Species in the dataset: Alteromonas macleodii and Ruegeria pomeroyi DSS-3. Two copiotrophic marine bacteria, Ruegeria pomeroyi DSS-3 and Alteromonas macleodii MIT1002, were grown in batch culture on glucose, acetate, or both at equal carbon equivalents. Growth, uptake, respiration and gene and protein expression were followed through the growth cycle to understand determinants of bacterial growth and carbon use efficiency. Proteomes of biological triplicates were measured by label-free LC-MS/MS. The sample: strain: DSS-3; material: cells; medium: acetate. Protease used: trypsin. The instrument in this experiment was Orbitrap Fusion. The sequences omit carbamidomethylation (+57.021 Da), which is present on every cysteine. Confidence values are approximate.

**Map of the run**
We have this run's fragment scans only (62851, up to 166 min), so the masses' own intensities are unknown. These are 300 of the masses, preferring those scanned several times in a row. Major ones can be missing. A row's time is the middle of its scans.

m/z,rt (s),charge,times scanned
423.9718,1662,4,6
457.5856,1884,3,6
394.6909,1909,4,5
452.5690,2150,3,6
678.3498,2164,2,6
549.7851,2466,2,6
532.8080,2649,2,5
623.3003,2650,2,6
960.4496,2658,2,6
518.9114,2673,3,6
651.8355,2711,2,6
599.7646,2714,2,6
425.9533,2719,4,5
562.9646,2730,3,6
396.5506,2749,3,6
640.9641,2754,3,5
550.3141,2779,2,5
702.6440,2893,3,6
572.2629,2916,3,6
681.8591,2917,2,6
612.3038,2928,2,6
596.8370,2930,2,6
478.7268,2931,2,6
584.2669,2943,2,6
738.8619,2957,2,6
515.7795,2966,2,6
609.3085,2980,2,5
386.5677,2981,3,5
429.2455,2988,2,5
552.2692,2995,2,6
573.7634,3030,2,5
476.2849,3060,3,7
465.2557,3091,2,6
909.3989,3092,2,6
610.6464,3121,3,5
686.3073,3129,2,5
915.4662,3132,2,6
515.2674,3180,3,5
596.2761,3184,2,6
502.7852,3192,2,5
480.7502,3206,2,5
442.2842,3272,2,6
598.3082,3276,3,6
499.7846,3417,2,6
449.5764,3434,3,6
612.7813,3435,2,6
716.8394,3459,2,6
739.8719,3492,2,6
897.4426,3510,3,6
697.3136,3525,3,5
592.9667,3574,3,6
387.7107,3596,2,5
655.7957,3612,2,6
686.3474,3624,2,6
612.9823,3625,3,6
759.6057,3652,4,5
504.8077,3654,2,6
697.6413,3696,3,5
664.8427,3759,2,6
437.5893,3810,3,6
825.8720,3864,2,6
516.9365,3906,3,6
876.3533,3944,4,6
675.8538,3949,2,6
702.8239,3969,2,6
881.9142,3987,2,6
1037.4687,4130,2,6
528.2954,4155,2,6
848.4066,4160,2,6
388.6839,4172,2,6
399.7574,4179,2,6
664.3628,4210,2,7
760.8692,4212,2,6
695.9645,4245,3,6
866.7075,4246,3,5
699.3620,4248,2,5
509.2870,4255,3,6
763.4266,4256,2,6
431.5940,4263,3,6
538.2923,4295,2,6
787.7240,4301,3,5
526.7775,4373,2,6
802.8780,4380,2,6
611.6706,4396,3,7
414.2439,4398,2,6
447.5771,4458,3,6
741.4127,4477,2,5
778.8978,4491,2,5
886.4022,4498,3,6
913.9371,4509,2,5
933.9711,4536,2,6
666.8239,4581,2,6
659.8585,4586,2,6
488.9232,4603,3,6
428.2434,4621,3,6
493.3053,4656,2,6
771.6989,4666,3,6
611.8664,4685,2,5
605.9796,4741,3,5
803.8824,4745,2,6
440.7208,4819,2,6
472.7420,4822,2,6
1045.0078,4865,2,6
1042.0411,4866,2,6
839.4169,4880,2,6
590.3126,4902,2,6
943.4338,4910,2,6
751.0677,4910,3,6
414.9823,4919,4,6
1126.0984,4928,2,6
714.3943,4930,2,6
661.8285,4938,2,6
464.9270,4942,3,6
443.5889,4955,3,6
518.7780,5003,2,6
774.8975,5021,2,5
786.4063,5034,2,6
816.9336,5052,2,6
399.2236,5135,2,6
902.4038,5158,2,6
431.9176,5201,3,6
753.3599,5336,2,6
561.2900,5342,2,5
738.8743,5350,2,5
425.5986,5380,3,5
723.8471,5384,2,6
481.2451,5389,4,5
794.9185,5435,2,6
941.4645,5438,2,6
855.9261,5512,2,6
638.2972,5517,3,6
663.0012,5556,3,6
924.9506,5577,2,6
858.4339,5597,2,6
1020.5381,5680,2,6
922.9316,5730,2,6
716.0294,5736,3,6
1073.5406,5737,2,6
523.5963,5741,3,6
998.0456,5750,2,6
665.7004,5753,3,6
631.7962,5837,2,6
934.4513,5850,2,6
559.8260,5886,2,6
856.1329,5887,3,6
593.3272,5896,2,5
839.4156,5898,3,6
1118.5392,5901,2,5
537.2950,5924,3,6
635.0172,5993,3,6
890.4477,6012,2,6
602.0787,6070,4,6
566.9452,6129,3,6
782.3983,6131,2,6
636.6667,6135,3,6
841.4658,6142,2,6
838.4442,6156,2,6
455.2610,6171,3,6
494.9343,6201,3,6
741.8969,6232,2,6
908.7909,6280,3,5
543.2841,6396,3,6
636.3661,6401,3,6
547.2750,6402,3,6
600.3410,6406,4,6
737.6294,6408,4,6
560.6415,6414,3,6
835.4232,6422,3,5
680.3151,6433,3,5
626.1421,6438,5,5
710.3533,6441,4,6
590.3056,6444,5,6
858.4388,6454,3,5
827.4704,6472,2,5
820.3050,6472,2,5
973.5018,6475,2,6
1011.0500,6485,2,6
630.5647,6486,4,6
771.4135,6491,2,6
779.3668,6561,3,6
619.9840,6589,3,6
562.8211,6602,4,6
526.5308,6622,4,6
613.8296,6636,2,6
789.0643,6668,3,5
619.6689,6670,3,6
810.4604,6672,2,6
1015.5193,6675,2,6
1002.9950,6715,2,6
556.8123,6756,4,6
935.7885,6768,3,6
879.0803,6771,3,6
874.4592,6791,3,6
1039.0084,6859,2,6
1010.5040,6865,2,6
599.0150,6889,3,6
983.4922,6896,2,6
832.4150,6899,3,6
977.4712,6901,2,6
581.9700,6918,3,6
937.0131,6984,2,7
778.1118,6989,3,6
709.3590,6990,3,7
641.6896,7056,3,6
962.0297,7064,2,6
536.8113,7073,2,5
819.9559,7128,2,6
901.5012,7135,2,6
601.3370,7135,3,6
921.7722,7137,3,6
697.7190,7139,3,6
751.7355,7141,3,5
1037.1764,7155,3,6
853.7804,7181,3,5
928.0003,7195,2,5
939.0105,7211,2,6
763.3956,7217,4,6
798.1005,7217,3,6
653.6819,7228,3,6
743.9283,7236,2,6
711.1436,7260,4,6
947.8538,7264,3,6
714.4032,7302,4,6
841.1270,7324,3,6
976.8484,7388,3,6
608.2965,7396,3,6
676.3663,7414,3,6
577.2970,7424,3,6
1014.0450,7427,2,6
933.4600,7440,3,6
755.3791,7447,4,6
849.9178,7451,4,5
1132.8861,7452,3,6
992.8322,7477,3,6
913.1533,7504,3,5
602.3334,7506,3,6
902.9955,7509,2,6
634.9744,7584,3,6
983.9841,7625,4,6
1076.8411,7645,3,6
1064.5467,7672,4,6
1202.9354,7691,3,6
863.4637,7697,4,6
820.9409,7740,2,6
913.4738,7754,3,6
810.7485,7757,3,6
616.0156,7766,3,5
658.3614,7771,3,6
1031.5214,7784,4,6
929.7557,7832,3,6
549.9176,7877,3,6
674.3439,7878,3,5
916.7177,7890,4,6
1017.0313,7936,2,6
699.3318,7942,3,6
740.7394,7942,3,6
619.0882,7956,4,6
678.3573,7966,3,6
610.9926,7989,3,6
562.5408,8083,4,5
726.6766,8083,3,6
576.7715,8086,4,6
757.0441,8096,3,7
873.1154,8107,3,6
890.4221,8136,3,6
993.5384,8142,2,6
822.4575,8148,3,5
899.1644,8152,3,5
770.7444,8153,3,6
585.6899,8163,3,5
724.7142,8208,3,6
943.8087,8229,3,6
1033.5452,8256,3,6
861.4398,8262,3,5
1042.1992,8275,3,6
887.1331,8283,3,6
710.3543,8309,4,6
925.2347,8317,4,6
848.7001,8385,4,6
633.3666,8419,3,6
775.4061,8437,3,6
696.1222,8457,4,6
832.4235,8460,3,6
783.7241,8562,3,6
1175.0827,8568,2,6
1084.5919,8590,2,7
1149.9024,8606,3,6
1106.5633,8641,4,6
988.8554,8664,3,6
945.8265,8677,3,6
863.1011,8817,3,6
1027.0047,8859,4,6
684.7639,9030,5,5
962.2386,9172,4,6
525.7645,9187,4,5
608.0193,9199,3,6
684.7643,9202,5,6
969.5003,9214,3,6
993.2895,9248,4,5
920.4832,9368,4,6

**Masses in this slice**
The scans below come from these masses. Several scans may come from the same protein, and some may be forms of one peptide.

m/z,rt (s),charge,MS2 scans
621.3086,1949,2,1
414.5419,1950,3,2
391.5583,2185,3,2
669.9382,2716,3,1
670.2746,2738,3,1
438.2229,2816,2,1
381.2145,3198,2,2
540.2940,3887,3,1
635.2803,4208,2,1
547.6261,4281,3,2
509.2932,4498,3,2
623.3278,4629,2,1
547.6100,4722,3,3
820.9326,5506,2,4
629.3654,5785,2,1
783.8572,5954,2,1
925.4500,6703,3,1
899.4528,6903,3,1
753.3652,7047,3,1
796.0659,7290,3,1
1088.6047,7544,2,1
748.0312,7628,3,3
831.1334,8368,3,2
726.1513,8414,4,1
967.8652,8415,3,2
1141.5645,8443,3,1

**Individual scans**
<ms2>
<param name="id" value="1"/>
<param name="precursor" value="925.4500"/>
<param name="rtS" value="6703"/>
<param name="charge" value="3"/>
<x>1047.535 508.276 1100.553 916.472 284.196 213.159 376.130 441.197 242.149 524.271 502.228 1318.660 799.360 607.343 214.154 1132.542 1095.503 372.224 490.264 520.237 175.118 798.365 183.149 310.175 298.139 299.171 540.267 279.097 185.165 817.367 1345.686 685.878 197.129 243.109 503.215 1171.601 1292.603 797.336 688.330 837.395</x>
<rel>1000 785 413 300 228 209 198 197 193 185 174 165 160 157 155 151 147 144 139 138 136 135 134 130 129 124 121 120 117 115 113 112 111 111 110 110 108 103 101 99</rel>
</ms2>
What it could be:
1. QLYDPAEGAENQINAIPLDDVPTYK - highly likely, 90%
Protein: DNA polymerase III subunit alpha (dnaE, Q5LVP4)
What each peak is: y2 310.18, y4 508.28, y5 607.34, y7 837.40, y9 1047.54, y9²⁺ 524.27, y12 1345.69, b2 242.15, b4 520.24, b6 688.33, b7 817.37, y4-H2O 490.26, b4-H2O 502.23, b4-NH3 503.22, b7-H2O 799.36, a2 214.15, int(VP) 197.13, int(NQ) 243.11, int(YD) 279.10, int(PAE) 298.14, int(INA) 299.17, int(PLDD) 441.20, int(PLDDV) 540.27

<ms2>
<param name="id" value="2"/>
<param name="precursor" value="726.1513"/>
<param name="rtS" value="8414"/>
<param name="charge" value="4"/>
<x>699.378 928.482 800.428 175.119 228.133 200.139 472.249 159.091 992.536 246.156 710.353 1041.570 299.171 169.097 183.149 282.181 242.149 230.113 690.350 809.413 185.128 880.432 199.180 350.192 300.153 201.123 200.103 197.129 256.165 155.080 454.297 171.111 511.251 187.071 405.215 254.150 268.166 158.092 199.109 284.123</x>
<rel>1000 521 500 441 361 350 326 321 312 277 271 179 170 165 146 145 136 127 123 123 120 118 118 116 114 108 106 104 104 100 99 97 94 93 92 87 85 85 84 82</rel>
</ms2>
What it could be:
1. INAPADQVAAQTQAALAILIQTPGVAEAR - highly likely, 90%
Protein: Cell division permease protein FtsX, putative (SPO0338, Q5LXD3)
What each peak is: y1 175.12, y2 246.16, y7 699.38, y7²⁺ 350.19, y8 800.43, y9 928.48, y10 1041.57, b2 228.13, b3 299.17, b7 710.35, b8 809.41, y1-NH3 158.09, a2 200.14, int(PG) 155.08, int(AP) 169.10, int(VA) 171.11, int(AL) 185.13, int(AD) 187.07, int(TP) 199.11, int(AQ) 200.10, int(QT) 230.11, int(IQ) 242.15, int(PGV) 254.15, int(AAL) 256.17, int(PAD) 284.12, int(VAE) 300.15, int(PADQV) 511.25

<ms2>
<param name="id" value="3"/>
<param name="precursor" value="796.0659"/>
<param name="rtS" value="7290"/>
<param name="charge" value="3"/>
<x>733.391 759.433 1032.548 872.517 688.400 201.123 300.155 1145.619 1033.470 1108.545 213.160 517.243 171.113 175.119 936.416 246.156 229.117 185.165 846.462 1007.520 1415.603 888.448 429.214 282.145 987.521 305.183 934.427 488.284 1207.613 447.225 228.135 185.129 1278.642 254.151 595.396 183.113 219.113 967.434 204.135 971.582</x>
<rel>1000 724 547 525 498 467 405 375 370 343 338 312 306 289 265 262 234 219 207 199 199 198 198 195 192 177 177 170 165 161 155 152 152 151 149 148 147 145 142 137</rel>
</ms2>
What it could be:
1. GLSDGQDLDRDDGAVLASLLEAR - highly likely, 90%
Protein: DUF2059 domain-containing protein (SPO1991, Q5LRX9)
What each peak is: y1 175.12, y2 246.16, y4 488.28, y6 688.40, y7 759.43, y8 872.52, y9 971.58, y19²⁺ 1007.52, y21²⁺ 1108.55, b2 171.11, b14 1415.60, int(GAV) 228.14

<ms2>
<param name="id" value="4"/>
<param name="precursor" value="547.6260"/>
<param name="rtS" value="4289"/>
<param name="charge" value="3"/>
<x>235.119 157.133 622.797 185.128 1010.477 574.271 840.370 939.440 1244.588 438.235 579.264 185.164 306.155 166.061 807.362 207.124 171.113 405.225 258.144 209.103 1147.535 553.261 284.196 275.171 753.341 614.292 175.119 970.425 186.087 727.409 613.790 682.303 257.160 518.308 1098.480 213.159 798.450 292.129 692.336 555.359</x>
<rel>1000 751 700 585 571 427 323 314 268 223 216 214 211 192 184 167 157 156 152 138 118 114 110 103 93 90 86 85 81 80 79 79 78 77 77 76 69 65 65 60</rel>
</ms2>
What it could be:
1. LAVIPHAVSAEDYQK - almost certain, 99%
Protein: DNA polymerase III subunit alpha (dnaE, Q5LVP4)
What each peak is: y2 275.17, y3 438.24, y4 553.26, y5 682.30, y6 753.34, y7 840.37, y8 939.44, y9 1010.48, y10 1147.54, y10²⁺ 574.27, y11 1244.59, y11²⁺ 622.80, b2 185.13, b3 284.20, y2-H2O 257.16, y2-NH3 258.14, y11-H2O²⁺ 613.79, a2 157.13, int(AV) 171.11, int(VI-CO) 185.16, int(PH-CO) 207.12, int(HA) 209.10, int(VI) 213.16, int(PH) 235.12, int(YQ) 292.13, int(PHA) 306.16, int(PHAV) 405.23, y11-H2O²⁺+i 614.29

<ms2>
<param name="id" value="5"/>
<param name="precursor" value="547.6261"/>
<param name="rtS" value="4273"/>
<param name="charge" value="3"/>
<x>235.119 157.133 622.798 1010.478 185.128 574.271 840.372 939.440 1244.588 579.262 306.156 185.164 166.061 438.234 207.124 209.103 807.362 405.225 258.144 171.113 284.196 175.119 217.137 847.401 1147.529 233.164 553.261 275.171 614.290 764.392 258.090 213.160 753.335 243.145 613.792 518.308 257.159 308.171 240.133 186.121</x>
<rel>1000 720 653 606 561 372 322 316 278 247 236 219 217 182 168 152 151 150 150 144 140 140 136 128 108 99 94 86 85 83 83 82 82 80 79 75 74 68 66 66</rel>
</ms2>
The same precursor as scan 4 and at about the same time. Shared peaks include that scan's y6, y7, y8, y9, y10, y10²⁺, y11 and y11²⁺.
What it could be:
1. LAVIPHAVSAEDYQK - almost certain, 99%
Protein: DNA polymerase III subunit alpha (dnaE, Q5LVP4)
What each peak is: y2 275.17, y3 438.23, y4 553.26, y6 753.34, y7 840.37, y8 939.44, y9 1010.48, y10 1147.53, y10²⁺ 574.27, y11 1244.59, y11²⁺ 622.80, y14²⁺ 764.39, b2 185.13, b3 284.20, y2-H2O 257.16, y2-NH3 258.14, y11-H2O²⁺ 613.79, y11-NH3²⁺ 614.29, a2 157.13, int(AV) 171.11, int(VI-CO) 185.16, int(PH-CO) 207.12, int(HA) 209.10, int(VI) 213.16, int(PH) 235.12, int(PHA) 306.16, int(HAV) 308.17, int(PHAV) 405.23

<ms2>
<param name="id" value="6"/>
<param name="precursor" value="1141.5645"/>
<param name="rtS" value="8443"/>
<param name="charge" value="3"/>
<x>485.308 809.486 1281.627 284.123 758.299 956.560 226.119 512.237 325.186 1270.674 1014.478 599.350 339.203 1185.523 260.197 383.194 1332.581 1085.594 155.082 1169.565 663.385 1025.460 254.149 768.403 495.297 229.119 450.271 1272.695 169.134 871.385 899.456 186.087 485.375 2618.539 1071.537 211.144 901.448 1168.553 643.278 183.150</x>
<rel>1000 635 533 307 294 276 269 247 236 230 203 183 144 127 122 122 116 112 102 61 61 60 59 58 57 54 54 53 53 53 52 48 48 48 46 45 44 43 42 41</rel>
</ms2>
What it could be:
1. GPVQLCLMDPGLPGEVEMDLGQEFPLNPQIK as its M+1 isotope - almost certain, 99%
Protein: DNA polymerase III subunit alpha (dnaE, Q5LVP4)
What each peak is: y2 260.20, y4 485.31, y5 599.35, y7 809.49, y8 956.56, y9 1085.59, y11 1270.67, b2 155.08, b3 254.15, b5 495.30, b7 768.40, b8 899.46, b9 1014.48, b11 1168.55, b12 1281.63, int(LP-CO) 183.15, int(GQ) 186.09, int(LP) 211.14, int(PQ) 226.12, int(EV) 229.12, int(PGE) 284.12, int(PVQ) 325.19, int(PQI) 339.20, int(DPGL) 383.19, int(PGEVE) 512.24, int(PGEVEM) 643.28, int(PLNPQI) 663.39, b11+i 1169.57

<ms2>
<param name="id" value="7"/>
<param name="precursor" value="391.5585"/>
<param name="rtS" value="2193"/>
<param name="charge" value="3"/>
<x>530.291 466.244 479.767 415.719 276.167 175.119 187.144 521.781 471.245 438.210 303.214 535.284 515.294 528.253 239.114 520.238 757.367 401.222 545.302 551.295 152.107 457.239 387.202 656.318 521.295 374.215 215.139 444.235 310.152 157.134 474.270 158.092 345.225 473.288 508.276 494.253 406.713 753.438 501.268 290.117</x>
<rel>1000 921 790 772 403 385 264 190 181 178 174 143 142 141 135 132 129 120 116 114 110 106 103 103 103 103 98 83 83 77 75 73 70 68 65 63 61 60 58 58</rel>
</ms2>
What it could be:
1. LTGMVRPDRK - highly likely, 90%
Protein: 3-hydroxyacyl-[acyl-carrier-protein] dehydratase FabA (fabA, Q5LKD7)
What each peak is: y2 303.21, y4 515.29, y8²⁺ 479.77, y9²⁺ 530.29, b2 215.14, y6-NH3 753.44, y9-NH3²⁺ 521.78, a2 187.14, int(TGM) 290.12
Apparently also in the isolation window: RQDAGVAEVAR (3+), giving y1 175.12, y3 345.23, y4 474.27, b5 528.25, y5 545.30

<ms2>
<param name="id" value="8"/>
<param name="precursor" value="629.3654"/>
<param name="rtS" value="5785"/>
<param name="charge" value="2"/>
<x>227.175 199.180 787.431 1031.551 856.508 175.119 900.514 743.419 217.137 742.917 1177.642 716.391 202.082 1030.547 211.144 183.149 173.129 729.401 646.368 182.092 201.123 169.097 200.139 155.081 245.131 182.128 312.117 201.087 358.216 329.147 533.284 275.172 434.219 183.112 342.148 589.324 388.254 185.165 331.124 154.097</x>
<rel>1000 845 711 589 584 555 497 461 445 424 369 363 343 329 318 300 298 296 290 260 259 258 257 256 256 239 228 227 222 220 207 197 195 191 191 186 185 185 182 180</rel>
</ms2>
What it could be:
1. LLMLAAEQLGAK - almost certain, 99%
Protein: Esterase, putative (SPO1728, Q5LSN7)
What each peak is: y3 275.17, y4 388.25, y7 716.39, y8 787.43, y9 900.51, y10 1031.55, b2 227.18, b3 358.22, y2-H2O 200.14, y2-NH3 201.12, a2 199.18, int(AEQ) 329.15

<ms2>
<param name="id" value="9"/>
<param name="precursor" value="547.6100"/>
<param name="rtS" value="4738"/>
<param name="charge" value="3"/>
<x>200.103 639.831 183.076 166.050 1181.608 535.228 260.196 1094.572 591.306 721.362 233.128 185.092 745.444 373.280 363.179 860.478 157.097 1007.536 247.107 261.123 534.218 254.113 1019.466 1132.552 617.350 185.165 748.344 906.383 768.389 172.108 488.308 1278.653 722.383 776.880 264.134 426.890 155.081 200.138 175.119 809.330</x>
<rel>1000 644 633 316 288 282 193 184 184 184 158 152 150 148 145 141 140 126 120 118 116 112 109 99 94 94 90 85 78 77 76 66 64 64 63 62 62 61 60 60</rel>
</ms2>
What it could be:
1. AQYPSSFDKEDLLK - almost certain, 99%
Protein: 3-hydroxyacyl-[acyl-carrier-protein] dehydratase FabA (fabA, Q5LKD7)
What each peak is: y2 260.20, y3 373.28, y4 488.31, y5 617.35, y6 745.44, y7 860.48, y8 1007.54, y9 1094.57, y10 1181.61, y10²⁺ 591.31, y11 1278.65, y11²⁺ 639.83, y11³⁺ 426.89, y12²⁺ 721.36, b2 200.10, y13-NH3²⁺ 776.88, b2-NH3 183.08, a2 172.11, int(PS-CO) 157.10, int(PS) 185.09, int(YP-CO) 233.13, int(YP) 261.12, int(PSSFD) 534.22

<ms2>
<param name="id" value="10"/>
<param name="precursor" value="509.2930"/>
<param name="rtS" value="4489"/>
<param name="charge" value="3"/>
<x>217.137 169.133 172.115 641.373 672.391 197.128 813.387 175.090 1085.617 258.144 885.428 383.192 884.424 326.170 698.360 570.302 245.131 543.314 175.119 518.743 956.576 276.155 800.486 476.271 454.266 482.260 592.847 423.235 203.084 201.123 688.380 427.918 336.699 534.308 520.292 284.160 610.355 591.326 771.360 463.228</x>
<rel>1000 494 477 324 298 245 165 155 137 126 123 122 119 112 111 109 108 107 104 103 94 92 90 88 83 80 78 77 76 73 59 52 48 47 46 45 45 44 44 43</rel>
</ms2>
What it could be:
1. MIPVEGVKPVSIEK - almost certain, 99%
Protein: DNA polymerase III subunit alpha (dnaE, Q5LVP4)
What each peak is: y2 276.16, y4 476.27, y6 672.39, y6²⁺ 336.70, y7 800.49, y9 956.58, y10 1085.62, y10²⁺ 543.31, y11²⁺ 592.85, y12²⁺ 641.37, y12³⁺ 427.92, b2 245.13, y2-H2O 258.14, y10-H2O²⁺ 534.31, a2 217.14, int(PV-CO) 169.13, int(PV) 197.13, int(SI) 201.12, int(PVS) 284.16, int(PVE) 326.17, int(PVEG) 383.19, int(PVEGV) 482.26, int(PVEGVK) 610.36
Apparently also in the isolation window: MADQFFTR (2+), giving y1 175.12, b2 203.08, y3 423.24, y4 570.30, y5 698.36, y6 813.39, y7 884.42

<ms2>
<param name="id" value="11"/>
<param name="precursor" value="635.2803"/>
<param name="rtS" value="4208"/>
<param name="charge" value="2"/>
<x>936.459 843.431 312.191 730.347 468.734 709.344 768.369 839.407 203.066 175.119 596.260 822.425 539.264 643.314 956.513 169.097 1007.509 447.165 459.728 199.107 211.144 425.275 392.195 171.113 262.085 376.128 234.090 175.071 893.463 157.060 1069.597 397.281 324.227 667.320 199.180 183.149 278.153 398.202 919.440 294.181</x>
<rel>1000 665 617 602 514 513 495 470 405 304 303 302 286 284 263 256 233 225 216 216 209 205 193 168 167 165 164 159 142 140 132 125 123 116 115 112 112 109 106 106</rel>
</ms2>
What it could be:
1. SDMPATQFNMK - almost certain, 99%
Protein: DNA polymerase III subunit alpha (dnaE, Q5LVP4)
What each peak is: y2 278.15, y3 392.20, y4 539.26, y5 667.32, y6 768.37, y7 839.41, y8 936.46, y8²⁺ 468.73, b2 203.07, y8-NH3 919.44, y8-H2O²⁺ 459.73, a2 175.07, int(PATQ) 398.20
Apparently also in the isolation window: TPLIISGPAQDR (2+), giving y1 175.12, b2 199.11, b3 312.19, b4 425.28, y6 643.31, y7 730.35, y8 843.43, y9 956.51, y10 1069.60

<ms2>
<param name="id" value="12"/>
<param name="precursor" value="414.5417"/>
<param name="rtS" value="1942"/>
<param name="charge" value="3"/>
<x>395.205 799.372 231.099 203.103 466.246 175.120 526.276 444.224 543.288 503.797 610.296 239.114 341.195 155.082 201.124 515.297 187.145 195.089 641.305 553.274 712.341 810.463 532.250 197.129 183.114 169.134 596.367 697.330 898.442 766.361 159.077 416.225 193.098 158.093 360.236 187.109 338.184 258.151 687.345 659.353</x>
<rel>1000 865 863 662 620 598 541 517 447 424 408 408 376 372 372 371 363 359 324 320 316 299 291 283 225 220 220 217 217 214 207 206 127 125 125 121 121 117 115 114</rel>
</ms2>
What it could be:
1. ITEVSADGGAHGK - almost certain, 99%
Protein: 3-hydroxyacyl-[acyl-carrier-protein] dehydratase FabA (fabA, Q5LKD7)
What each peak is: y3 341.20, y6 526.28, y7 641.31, y8 712.34, y9 799.37, y10 898.44, y2-NH3 187.11, y4-NH3 395.21, b2-H2O 197.13, a2 187.15

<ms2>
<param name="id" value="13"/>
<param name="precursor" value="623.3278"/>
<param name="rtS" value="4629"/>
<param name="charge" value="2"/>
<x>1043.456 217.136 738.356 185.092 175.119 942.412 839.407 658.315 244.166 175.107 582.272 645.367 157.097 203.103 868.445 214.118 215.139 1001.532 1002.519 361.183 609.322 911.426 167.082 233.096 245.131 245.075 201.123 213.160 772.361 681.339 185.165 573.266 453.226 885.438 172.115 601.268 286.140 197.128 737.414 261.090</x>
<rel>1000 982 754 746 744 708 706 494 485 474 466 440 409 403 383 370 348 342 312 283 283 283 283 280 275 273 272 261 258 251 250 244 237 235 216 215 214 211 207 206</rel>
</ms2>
What it could be:
1. MLTYKVDFTK - about even, 60%
2. ELDELAQTVAR as its M+1 isotope - less likely, 15%
Protein: 3-hydroxyacyl-[acyl-carrier-protein] dehydratase FabA (fabA, Q5LKD7), if the peptide is right
What each peak is (top candidate): y5 609.32, y6 737.41, y8 1001.53, b2 245.13, a2 217.14

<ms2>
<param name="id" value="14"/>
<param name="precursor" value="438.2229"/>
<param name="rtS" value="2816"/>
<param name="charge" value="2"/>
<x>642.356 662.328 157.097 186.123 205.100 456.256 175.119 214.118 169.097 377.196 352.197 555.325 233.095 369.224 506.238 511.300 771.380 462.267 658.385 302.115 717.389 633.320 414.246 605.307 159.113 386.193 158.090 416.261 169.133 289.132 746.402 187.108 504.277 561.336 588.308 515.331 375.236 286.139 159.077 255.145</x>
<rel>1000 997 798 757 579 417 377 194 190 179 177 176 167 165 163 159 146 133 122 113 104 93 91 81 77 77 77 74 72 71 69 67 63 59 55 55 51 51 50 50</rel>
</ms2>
What it could be:
1. NVGVEAMR - almost certain, 99%
Protein: DNA polymerase III subunit alpha (dnaE, Q5LVP4)
What each peak is: y1 175.12, y3 377.20, y4 506.24, y5 605.31, y6 662.33, b2 214.12, y1-NH3 158.09, y2-NH3 289.13, b4-H2O 352.20, a2 186.12, int(GVE) 286.14
Apparently also in the isolation window: TMSVSPPR (2+), giving b2 233.10, y3 369.22, y4 456.26, y5 555.33, y6 642.36

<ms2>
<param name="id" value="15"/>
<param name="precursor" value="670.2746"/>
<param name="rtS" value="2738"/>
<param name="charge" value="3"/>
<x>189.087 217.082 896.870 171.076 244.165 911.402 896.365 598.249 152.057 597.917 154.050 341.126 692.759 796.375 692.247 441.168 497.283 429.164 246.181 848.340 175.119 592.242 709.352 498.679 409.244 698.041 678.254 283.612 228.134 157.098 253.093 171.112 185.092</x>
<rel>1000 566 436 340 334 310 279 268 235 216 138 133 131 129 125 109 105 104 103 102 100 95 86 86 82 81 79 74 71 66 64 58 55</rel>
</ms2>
What it could be:
1. SEPSEDHDAEDSGNEYVK as its M+1 isotope - highly likely, 90%
Protein: Flagellar basal body-associated protein FliL (SPO0174, Q5LWW3)
What each peak is: y2 246.18, y3 409.24, y6 709.35, y7 796.38, y8 911.40, y16²⁺ 896.37, y16³⁺ 597.92, b2 217.08, a2 189.09, int(PS-CO) 157.10, int(PS) 185.09, int(DH) 253.09, int(PSED) 429.16, y16³⁺+i 598.25, y16²⁺+i 896.87

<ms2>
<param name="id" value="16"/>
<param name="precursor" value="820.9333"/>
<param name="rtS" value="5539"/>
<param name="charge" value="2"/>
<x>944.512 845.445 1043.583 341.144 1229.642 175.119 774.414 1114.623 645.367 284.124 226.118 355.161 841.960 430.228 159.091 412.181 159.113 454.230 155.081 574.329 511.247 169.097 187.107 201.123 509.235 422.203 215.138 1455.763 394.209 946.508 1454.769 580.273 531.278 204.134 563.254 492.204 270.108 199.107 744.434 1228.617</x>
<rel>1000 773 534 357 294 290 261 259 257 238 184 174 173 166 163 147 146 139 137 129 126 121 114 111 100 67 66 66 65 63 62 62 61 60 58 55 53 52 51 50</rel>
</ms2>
What it could be:
1. SVGPADAVVAEAGATGLR - almost certain, 99%
Protein: DNA polymerase III subunit alpha (dnaE, Q5LVP4)
What each peak is: y1 175.12, y6 574.33, y7 645.37, y8 774.41, y9 845.45, y10 944.51, y11 1043.58, y12 1114.62, y13 1229.64, y16 1454.77, b2 187.11, b2-H2O 169.10, b3-H2O 226.12, b5-H2O 394.21, b6-H2O 509.24, b7-H2O 580.27, a2 159.11, int(GP) 155.08, int(PAD) 284.12, int(GPAD) 341.14, int(PADA) 355.16, int(PADAV) 454.23, y16+i 1455.76

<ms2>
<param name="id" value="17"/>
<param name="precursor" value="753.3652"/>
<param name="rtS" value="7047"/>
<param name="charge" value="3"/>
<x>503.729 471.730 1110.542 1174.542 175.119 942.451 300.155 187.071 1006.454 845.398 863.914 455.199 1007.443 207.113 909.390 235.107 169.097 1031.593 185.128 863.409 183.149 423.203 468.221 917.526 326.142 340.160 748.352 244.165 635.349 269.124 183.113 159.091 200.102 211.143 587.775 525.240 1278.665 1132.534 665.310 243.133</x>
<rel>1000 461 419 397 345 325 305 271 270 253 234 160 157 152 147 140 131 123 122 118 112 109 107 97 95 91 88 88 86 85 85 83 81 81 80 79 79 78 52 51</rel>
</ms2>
What it could be:
1. GELFGPGNAQLPAPPM[Oxidation]LMMDR - more likely than not, 80%
2. GELFGPGNAQLPAPPMLM[Oxidation]MDR - less likely, 5%
Protein: 3-hydroxyacyl-[acyl-carrier-protein] dehydratase FabA (fabA, Q5LKD7)
What each peak is (top candidate): y1 175.12, y5 665.31, y7 909.39, y7²⁺ 455.20, y8 1006.45, y8²⁺ 503.73, y10 1174.54, y10²⁺ 587.78, b2 187.07, b3 300.16, y6-CH4SO 748.35, y7-CH4SO 845.40, y7-CH4SO²⁺ 423.20, y8-CH4SO 942.45, y8-CH4SO²⁺ 471.73, y10-CH4SO 1110.54, int(PA) 169.10, int(LP-CO) 183.15, int(AQ) 200.10, int(LP) 211.14, int(EL) 243.13, int(PGN) 269.12, int(PGNA) 340.16, int(PGNAQ) 468.22

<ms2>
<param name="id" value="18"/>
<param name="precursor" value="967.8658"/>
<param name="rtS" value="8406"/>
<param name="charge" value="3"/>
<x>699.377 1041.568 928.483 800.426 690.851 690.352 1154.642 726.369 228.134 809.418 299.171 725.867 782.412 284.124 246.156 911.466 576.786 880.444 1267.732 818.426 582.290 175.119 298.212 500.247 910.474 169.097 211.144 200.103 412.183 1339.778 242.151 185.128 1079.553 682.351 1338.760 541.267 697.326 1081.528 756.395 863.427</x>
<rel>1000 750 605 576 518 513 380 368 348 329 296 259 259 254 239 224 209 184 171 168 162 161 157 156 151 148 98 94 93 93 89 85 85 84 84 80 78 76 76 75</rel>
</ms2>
The same neutral mass as scan 2, at another charge and at about the same time. Recurring here: that scan's b3, b8, y1, y2, y7, y8, y9 and y10.
What it could be:
1. INAPADQVAAQTQAALAILIQTPGVAEAR - almost certain, 99%
Protein: Cell division permease protein FtsX, putative (SPO0338, Q5LXD3)
What each peak is: y1 175.12, y2 246.16, y7 699.38, y8 800.43, y9 928.48, y10 1041.57, y11 1154.64, y12 1267.73, y13 1338.76, b2 228.13, b3 299.17, b6 582.29, b8 809.42, b9 880.44, b11 1079.55, y7-NH3 682.35, y8-H2O 782.41, y9-H2O 910.47, y9-NH3 911.47, b9-NH3 863.43, int(AP) 169.10, int(AL) 185.13, int(AQ) 200.10, int(IQ) 242.15, int(PAD) 284.12, int(LAI) 298.21, int(PADQ) 412.18

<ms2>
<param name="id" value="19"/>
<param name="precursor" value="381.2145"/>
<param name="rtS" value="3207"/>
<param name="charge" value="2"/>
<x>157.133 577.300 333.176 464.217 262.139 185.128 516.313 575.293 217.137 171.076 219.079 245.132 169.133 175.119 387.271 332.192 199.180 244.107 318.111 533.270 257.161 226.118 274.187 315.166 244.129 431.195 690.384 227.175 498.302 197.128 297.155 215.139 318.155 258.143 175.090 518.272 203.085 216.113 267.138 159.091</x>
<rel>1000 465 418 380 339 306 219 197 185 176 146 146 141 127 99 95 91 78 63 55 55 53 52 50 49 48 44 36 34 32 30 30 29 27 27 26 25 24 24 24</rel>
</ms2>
What it could be:
1. ALLMADK - almost certain, 99%
Protein: Cell division permease protein FtsX, putative (SPO0338, Q5LXD3)
What each peak is: y2 262.14, y3 333.18, y4 464.22, y5 577.30, y6 690.38, b2 185.13, y2-H2O 244.13, y3-H2O 315.17, a2 157.13, int(MA-CO) 175.09, int(LL-CO) 199.18, int(MA) 203.09, int(LM-CO) 217.14, int(LL) 227.18, int(LM) 245.13, int(MAD) 318.11, int(LMAD) 431.20

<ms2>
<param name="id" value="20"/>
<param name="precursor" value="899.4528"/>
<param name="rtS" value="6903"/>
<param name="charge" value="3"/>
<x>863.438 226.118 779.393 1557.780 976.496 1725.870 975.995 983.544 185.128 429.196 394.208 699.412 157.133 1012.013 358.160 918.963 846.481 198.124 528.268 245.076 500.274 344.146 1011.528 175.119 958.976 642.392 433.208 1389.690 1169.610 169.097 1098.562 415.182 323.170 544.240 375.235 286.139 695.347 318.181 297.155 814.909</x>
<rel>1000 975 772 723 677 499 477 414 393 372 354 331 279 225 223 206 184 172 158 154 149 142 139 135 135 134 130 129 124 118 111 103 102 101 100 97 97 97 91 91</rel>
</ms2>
What it could be:
1. ALEDVFAPQPAPAGYADHFGPGLSLR - almost certain, 99%
Protein: Esterase, putative (SPO1728, Q5LSN7)
What each peak is: y1 175.12, y3 375.24, y6 642.39, y7 699.41, y8 846.48, y9 983.54, y10 1098.56, y11 1169.61, y13 1389.69, y13²⁺ 695.35, y15 1557.78, y15²⁺ 779.39, y16²⁺ 814.91, y17 1725.87, y17²⁺ 863.44, y19²⁺ 976.00, b2 185.13, b4 429.20, b5 528.27, y18-NH3²⁺ 918.96, a2 157.13, a5 500.27, int(AP) 169.10, int(PQ-CO) 198.12, int(PQ) 226.12, int(ED) 245.08, int(APQ) 297.16, int(VFA) 318.18, int(PQP) 323.17, int(EDV) 344.15, int(LED) 358.16, int(APQP) 394.21, int(DVFA) 433.21, y19²⁺+i 976.50

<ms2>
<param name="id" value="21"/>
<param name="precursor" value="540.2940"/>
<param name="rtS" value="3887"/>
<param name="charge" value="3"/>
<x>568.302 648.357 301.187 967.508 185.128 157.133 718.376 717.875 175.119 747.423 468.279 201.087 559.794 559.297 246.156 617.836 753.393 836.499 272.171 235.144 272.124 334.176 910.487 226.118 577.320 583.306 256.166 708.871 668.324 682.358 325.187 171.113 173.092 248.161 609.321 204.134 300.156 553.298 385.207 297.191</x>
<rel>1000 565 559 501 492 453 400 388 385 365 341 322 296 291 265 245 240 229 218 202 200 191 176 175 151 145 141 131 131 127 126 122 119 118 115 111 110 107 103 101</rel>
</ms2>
What it could be:
1. LAAEVPGAVLDDHRR - almost certain, 99%
Protein: Cell division permease protein FtsX, putative (SPO0338, Q5LXD3)
What each peak is: y1 175.12, y3 468.28, y4 583.31, y7 910.49, y10²⁺ 568.30, y11²⁺ 617.84, y12²⁺ 682.36, y13²⁺ 717.88, y14²⁺ 753.39, b2 185.13, b3 256.17, b4 385.21, y10-H2O²⁺ 559.30, y10-NH3²⁺ 559.79, y11-NH3²⁺ 609.32, y13-H2O²⁺ 708.87, a2 157.13, int(AE-CO) 173.09, int(AE) 201.09, int(PGA) 226.12, int(AAE) 272.12, int(AEV) 300.16, int(VPGA) 325.19, int(PGAVLD) 553.30, y13²⁺+i 718.38
Apparently also in the isolation window: IGYVASEITK (2+), giving b2 171.11, y2 248.16, b3 334.18, y5 577.32, y6 648.36, y7 747.42, y9 967.51

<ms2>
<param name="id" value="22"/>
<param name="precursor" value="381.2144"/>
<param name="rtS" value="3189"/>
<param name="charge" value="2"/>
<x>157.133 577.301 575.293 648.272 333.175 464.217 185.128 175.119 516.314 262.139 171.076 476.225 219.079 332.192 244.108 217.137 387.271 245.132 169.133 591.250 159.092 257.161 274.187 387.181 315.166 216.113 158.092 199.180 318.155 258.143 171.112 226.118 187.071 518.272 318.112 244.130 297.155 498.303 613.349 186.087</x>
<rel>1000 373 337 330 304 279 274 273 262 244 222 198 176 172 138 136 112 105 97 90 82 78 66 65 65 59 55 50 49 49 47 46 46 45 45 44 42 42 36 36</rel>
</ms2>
The same precursor as scan 19 and at about the same time. Shared peaks include that scan's b2, y2, y3, y4 and y5.
What it could be:
1. ALLMADK - almost certain, 99%
Protein: Cell division permease protein FtsX, putative (SPO0338, Q5LXD3)
What each peak is: y2 262.14, y3 333.18, y4 464.22, y5 577.30, b2 185.13, y2-H2O 244.13, y3-H2O 315.17, a2 157.13, int(AD) 187.07, int(LM-CO) 217.14, int(LM) 245.13, int(MAD) 318.11

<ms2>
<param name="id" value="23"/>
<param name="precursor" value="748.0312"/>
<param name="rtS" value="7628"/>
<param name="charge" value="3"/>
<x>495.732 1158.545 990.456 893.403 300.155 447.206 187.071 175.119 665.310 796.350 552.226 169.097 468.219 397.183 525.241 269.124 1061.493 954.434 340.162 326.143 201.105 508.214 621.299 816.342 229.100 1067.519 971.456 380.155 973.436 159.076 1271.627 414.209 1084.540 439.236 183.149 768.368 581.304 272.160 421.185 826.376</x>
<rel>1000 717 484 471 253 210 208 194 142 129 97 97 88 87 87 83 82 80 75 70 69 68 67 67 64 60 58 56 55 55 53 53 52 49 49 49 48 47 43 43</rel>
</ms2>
What it could be:
1. GELFGPGNAQLPAPPMLMMDR - almost certain, 99%
Protein: 3-hydroxyacyl-[acyl-carrier-protein] dehydratase FabA (fabA, Q5LKD7)
What each peak is: y1 175.12, y3 421.19, y4 552.23, y5 665.31, y6 796.35, y7 893.40, y7²⁺ 447.21, y8 990.46, y8²⁺ 495.73, y9 1061.49, y10 1158.55, y11 1271.63, b2 187.07, b3 300.16, b10 971.46, b11 1084.54, y8-NH3 973.44, b9-NH3 826.38, b10-NH3 954.43, b11-NH3 1067.52, a2 159.08, a3 272.16, int(PA) 169.10, int(PM-CO) 201.11, int(PM) 229.10, int(PGN) 269.12, int(GPGN) 326.14, int(PGNA) 340.16, int(PPML) 439.24, int(PGNAQ) 468.22, int(PGNAQL) 581.30

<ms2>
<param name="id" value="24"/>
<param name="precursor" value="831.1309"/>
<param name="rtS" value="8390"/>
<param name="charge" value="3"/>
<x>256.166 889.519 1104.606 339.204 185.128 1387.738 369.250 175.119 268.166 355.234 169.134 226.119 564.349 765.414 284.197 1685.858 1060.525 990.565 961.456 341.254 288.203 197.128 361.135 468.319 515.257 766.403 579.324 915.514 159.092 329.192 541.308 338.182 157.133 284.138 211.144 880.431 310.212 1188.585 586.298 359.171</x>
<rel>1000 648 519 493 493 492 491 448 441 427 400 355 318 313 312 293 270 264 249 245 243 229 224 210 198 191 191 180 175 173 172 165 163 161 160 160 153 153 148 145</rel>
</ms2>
What it could be:
1. LAALVPVAAPSNPWNTPLDLLYR - almost certain, 99%
Protein: Esterase, putative (SPO1728, Q5LSN7)
What each peak is: y1 175.12, y2 338.18, y4 564.35, y7 889.52, y8 990.57, y9 1104.61, y11 1387.74, y14 1685.86, b2 185.13, b3 256.17, b4 369.25, b5 468.32, a2 157.13, a4 341.25, int(VP-CO) 169.13, int(VP) 197.13, int(PL) 211.14, int(PVA) 268.17, int(PW) 284.14, int(ALV) 284.20, int(LVP) 310.21, int(PVAA) 339.20, int(AALV) 355.23, imm. W 159.09

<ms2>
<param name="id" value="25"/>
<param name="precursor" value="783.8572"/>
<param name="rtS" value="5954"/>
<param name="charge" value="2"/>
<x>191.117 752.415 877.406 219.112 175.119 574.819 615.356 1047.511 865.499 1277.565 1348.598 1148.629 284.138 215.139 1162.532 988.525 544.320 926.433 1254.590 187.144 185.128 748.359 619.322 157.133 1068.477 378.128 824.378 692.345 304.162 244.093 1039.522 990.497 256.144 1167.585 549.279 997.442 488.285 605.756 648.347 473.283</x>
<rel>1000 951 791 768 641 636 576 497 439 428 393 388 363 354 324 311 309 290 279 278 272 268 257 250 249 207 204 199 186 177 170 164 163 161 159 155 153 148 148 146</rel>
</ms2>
What it could be:
1. AFADDGIEEMALER - almost certain, 99%
Protein: DUF2059 domain-containing protein (SPO1991, Q5LRX9)
What each peak is: y1 175.12, y2 304.16, y4 488.29, y5 619.32, y6 748.36, y7 877.41, y8 990.50, y9 1047.51, y10 1162.53, y11 1277.57, y12 1348.60, b2 219.11, a2 191.12, int(AL-CO) 157.13, int(AL) 185.13
Apparently also in the isolation window: VGFDPWLHAAGQIR (2+), giving y4 473.28, y5 544.32, y6 615.36, y7 752.42, y8 865.50, y10 1148.63

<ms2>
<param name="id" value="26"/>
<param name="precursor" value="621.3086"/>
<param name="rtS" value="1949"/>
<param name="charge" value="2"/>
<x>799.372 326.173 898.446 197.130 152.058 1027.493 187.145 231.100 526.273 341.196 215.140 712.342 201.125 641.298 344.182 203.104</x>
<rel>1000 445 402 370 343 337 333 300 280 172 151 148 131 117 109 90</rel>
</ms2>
Same neutral mass as scan 12, in a different charge state and at about the same time. The peaks in common include scan 12's y3, y6, y7, y8, y9 and y10.
What it could be:
1. ITEVSADGGAHGK - almost certain, 99%
Protein: 3-hydroxyacyl-[acyl-carrier-protein] dehydratase FabA (fabA, Q5LKD7)
What each peak is: y3 341.20, y6 526.27, y7 641.30, y8 712.34, y9 799.37, y10 898.45, y11 1027.49, b2 215.14, b3 344.18, b2-H2O 197.13, b3-H2O 326.17, a2 187.15, int(TE-CO) 203.10, int(TE) 231.10

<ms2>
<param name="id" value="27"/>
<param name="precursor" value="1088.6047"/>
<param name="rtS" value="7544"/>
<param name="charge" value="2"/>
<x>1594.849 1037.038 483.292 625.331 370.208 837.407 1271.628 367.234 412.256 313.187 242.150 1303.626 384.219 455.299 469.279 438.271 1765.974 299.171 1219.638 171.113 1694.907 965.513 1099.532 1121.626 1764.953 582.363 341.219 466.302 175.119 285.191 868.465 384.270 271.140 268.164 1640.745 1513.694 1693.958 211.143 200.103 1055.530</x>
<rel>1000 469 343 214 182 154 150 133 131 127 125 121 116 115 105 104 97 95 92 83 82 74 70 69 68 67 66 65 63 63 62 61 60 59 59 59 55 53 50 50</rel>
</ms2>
What it could be:
1. LGAAVAVPLITAYVPDSYVTR - almost certain, 99%
Protein: Esterase, putative (SPO1728, Q5LSN7)
What each peak is: y1 175.12, y5 625.33, y7 837.41, y9 1099.53, y11 1271.63, y14 1594.85, y16 1764.95, b2 171.11, b3 242.15, b4 313.19, b5 412.26, b6 483.29, b7 582.36, a4 285.19, a6 455.30, int(GAA) 200.10, int(PL) 211.14, int(AVP) 268.16, int(GAAV) 299.17, int(AVAV) 341.22, int(VAVP) 367.23

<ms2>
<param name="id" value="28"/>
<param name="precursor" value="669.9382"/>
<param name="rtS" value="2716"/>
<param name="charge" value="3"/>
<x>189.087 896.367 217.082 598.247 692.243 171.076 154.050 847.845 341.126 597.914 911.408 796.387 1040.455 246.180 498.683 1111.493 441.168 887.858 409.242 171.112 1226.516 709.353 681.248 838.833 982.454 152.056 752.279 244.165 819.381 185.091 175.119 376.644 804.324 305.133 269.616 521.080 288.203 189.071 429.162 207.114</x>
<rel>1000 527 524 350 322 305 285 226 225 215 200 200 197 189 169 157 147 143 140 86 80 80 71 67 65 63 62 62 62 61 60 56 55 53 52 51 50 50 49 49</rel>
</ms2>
What it could be:
1. SEPSEDHDAEDSGNEYVK - almost certain, 99%
Protein: Flagellar basal body-associated protein FliL (SPO0174, Q5LWW3)
What each peak is: y2 246.18, y3 409.24, y6 709.35, y7 796.39, y8 911.41, y9 1040.46, y10 1111.49, y11 1226.52, y14²⁺ 804.32, y15²⁺ 847.85, y16²⁺ 896.37, y16³⁺ 597.91, b2 217.08, y15-H2O²⁺ 838.83, y16-NH3²⁺ 887.86, a2 189.09, int(PS) 185.09, int(PSED) 429.16, int(PSEDHD) 681.25, y16³⁺+i 598.25

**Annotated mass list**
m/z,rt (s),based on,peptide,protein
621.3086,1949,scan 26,ITEVSADGGAHGK,fabA
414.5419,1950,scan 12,ITEVSADGGAHGK,fabA
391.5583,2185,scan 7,LTGMVRPDRK,fabA
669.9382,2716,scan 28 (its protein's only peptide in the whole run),SEPSEDHDAEDSGNEYVK,Flagellar basal body-associated protein FliL (Q5LWW3) (rests on one peptide)
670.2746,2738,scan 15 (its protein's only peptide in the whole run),SEPSEDHDAEDSGNEYVK as its M+1 isotope,Flagellar basal body-associated protein FliL (Q5LWW3) (rests on one peptide)
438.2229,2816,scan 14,NVGVEAMR,dnaE
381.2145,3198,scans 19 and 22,ALLMADK,"Cell division permease protein FtsX, putative (Q5LXD3)"
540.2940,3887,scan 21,LAAEVPGAVLDDHRR,"Cell division permease protein FtsX, putative (Q5LXD3)"
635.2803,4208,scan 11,SDMPATQFNMK,dnaE
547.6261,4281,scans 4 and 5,LAVIPHAVSAEDYQK,dnaE
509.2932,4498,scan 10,MIPVEGVKPVSIEK,dnaE
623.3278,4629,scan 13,MLTYKVDFTK (uncertain),"fabA, if the peptide is right"
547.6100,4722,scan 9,AQYPSSFDKEDLLK,fabA
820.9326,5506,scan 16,SVGPADAVVAEAGATGLR,dnaE
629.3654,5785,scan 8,LLMLAAEQLGAK,"Esterase, putative (Q5LSN7)"
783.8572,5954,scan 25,AFADDGIEEMALER,DUF2059 domain-containing protein (Q5LRX9)
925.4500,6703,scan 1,QLYDPAEGAENQINAIPLDDVPTYK,dnaE
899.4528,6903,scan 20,ALEDVFAPQPAPAGYADHFGPGLSLR,"Esterase, putative (Q5LSN7)"
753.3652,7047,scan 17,GELFGPGNAQLPAPPM[Oxidation]LMMDR (site uncertain),fabA
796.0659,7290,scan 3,GLSDGQDLDRDDGAVLASLLEAR,DUF2059 domain-containing protein (Q5LRX9)
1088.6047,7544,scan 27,LGAAVAVPLITAYVPDSYVTR,"Esterase, putative (Q5LSN7)"
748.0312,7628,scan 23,GELFGPGNAQLPAPPMLMMDR,fabA
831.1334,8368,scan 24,LAALVPVAAPSNPWNTPLDLLYR,"Esterase, putative (Q5LSN7)"
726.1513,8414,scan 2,INAPADQVAAQTQAALAILIQTPGVAEAR,"Cell division permease protein FtsX, putative (Q5LXD3)"
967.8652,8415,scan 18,INAPADQVAAQTQAALAILIQTPGVAEAR,"Cell division permease protein FtsX, putative (Q5LXD3)"
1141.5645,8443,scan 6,GPVQLCLMDPGLPGEVEMDLGQEFPLNPQIK as its M+1 isotope,dnaE

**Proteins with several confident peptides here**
- Scans 1, 4, 5, 6, 10, 11, 14 and 16: 7 peptides of DNA polymerase III subunit alpha (dnaE, Q5LVP4). These scans cover residues 311-325, 464-477, 538-548, 591-615, 850-857, 1096-1113 and 1142-1172 of its 1187 residues.
- Scans 2, 18, 19, 21 and 22: 3 peptides of Cell division permease protein FtsX, putative (SPO0338, Q5LXD3). These scans cover residues 8-14, 70-98 and 146-160 of its 299 residues.
- Scans 3 and 25: 2 peptides of DUF2059 domain-containing protein (SPO1991, Q5LRX9). These scans cover residues 118-131 and 172-194 of its 268 residues.
- Scans 7, 9, 12, 17, 23 and 26: 4 peptides of 3-hydroxyacyl-[acyl-carrier-protein] dehydratase FabA (fabA, Q5LKD7). These scans cover residues 2-15, 19-52 and 114-123 of its 169 residues. Scan 13 may belong here too.
- Scans 8, 20, 24 and 27: 4 peptides of Esterase, putative (SPO1728, Q5LSN7). These scans cover residues 112-123, 148-170 and 176-222 of its 315 residues.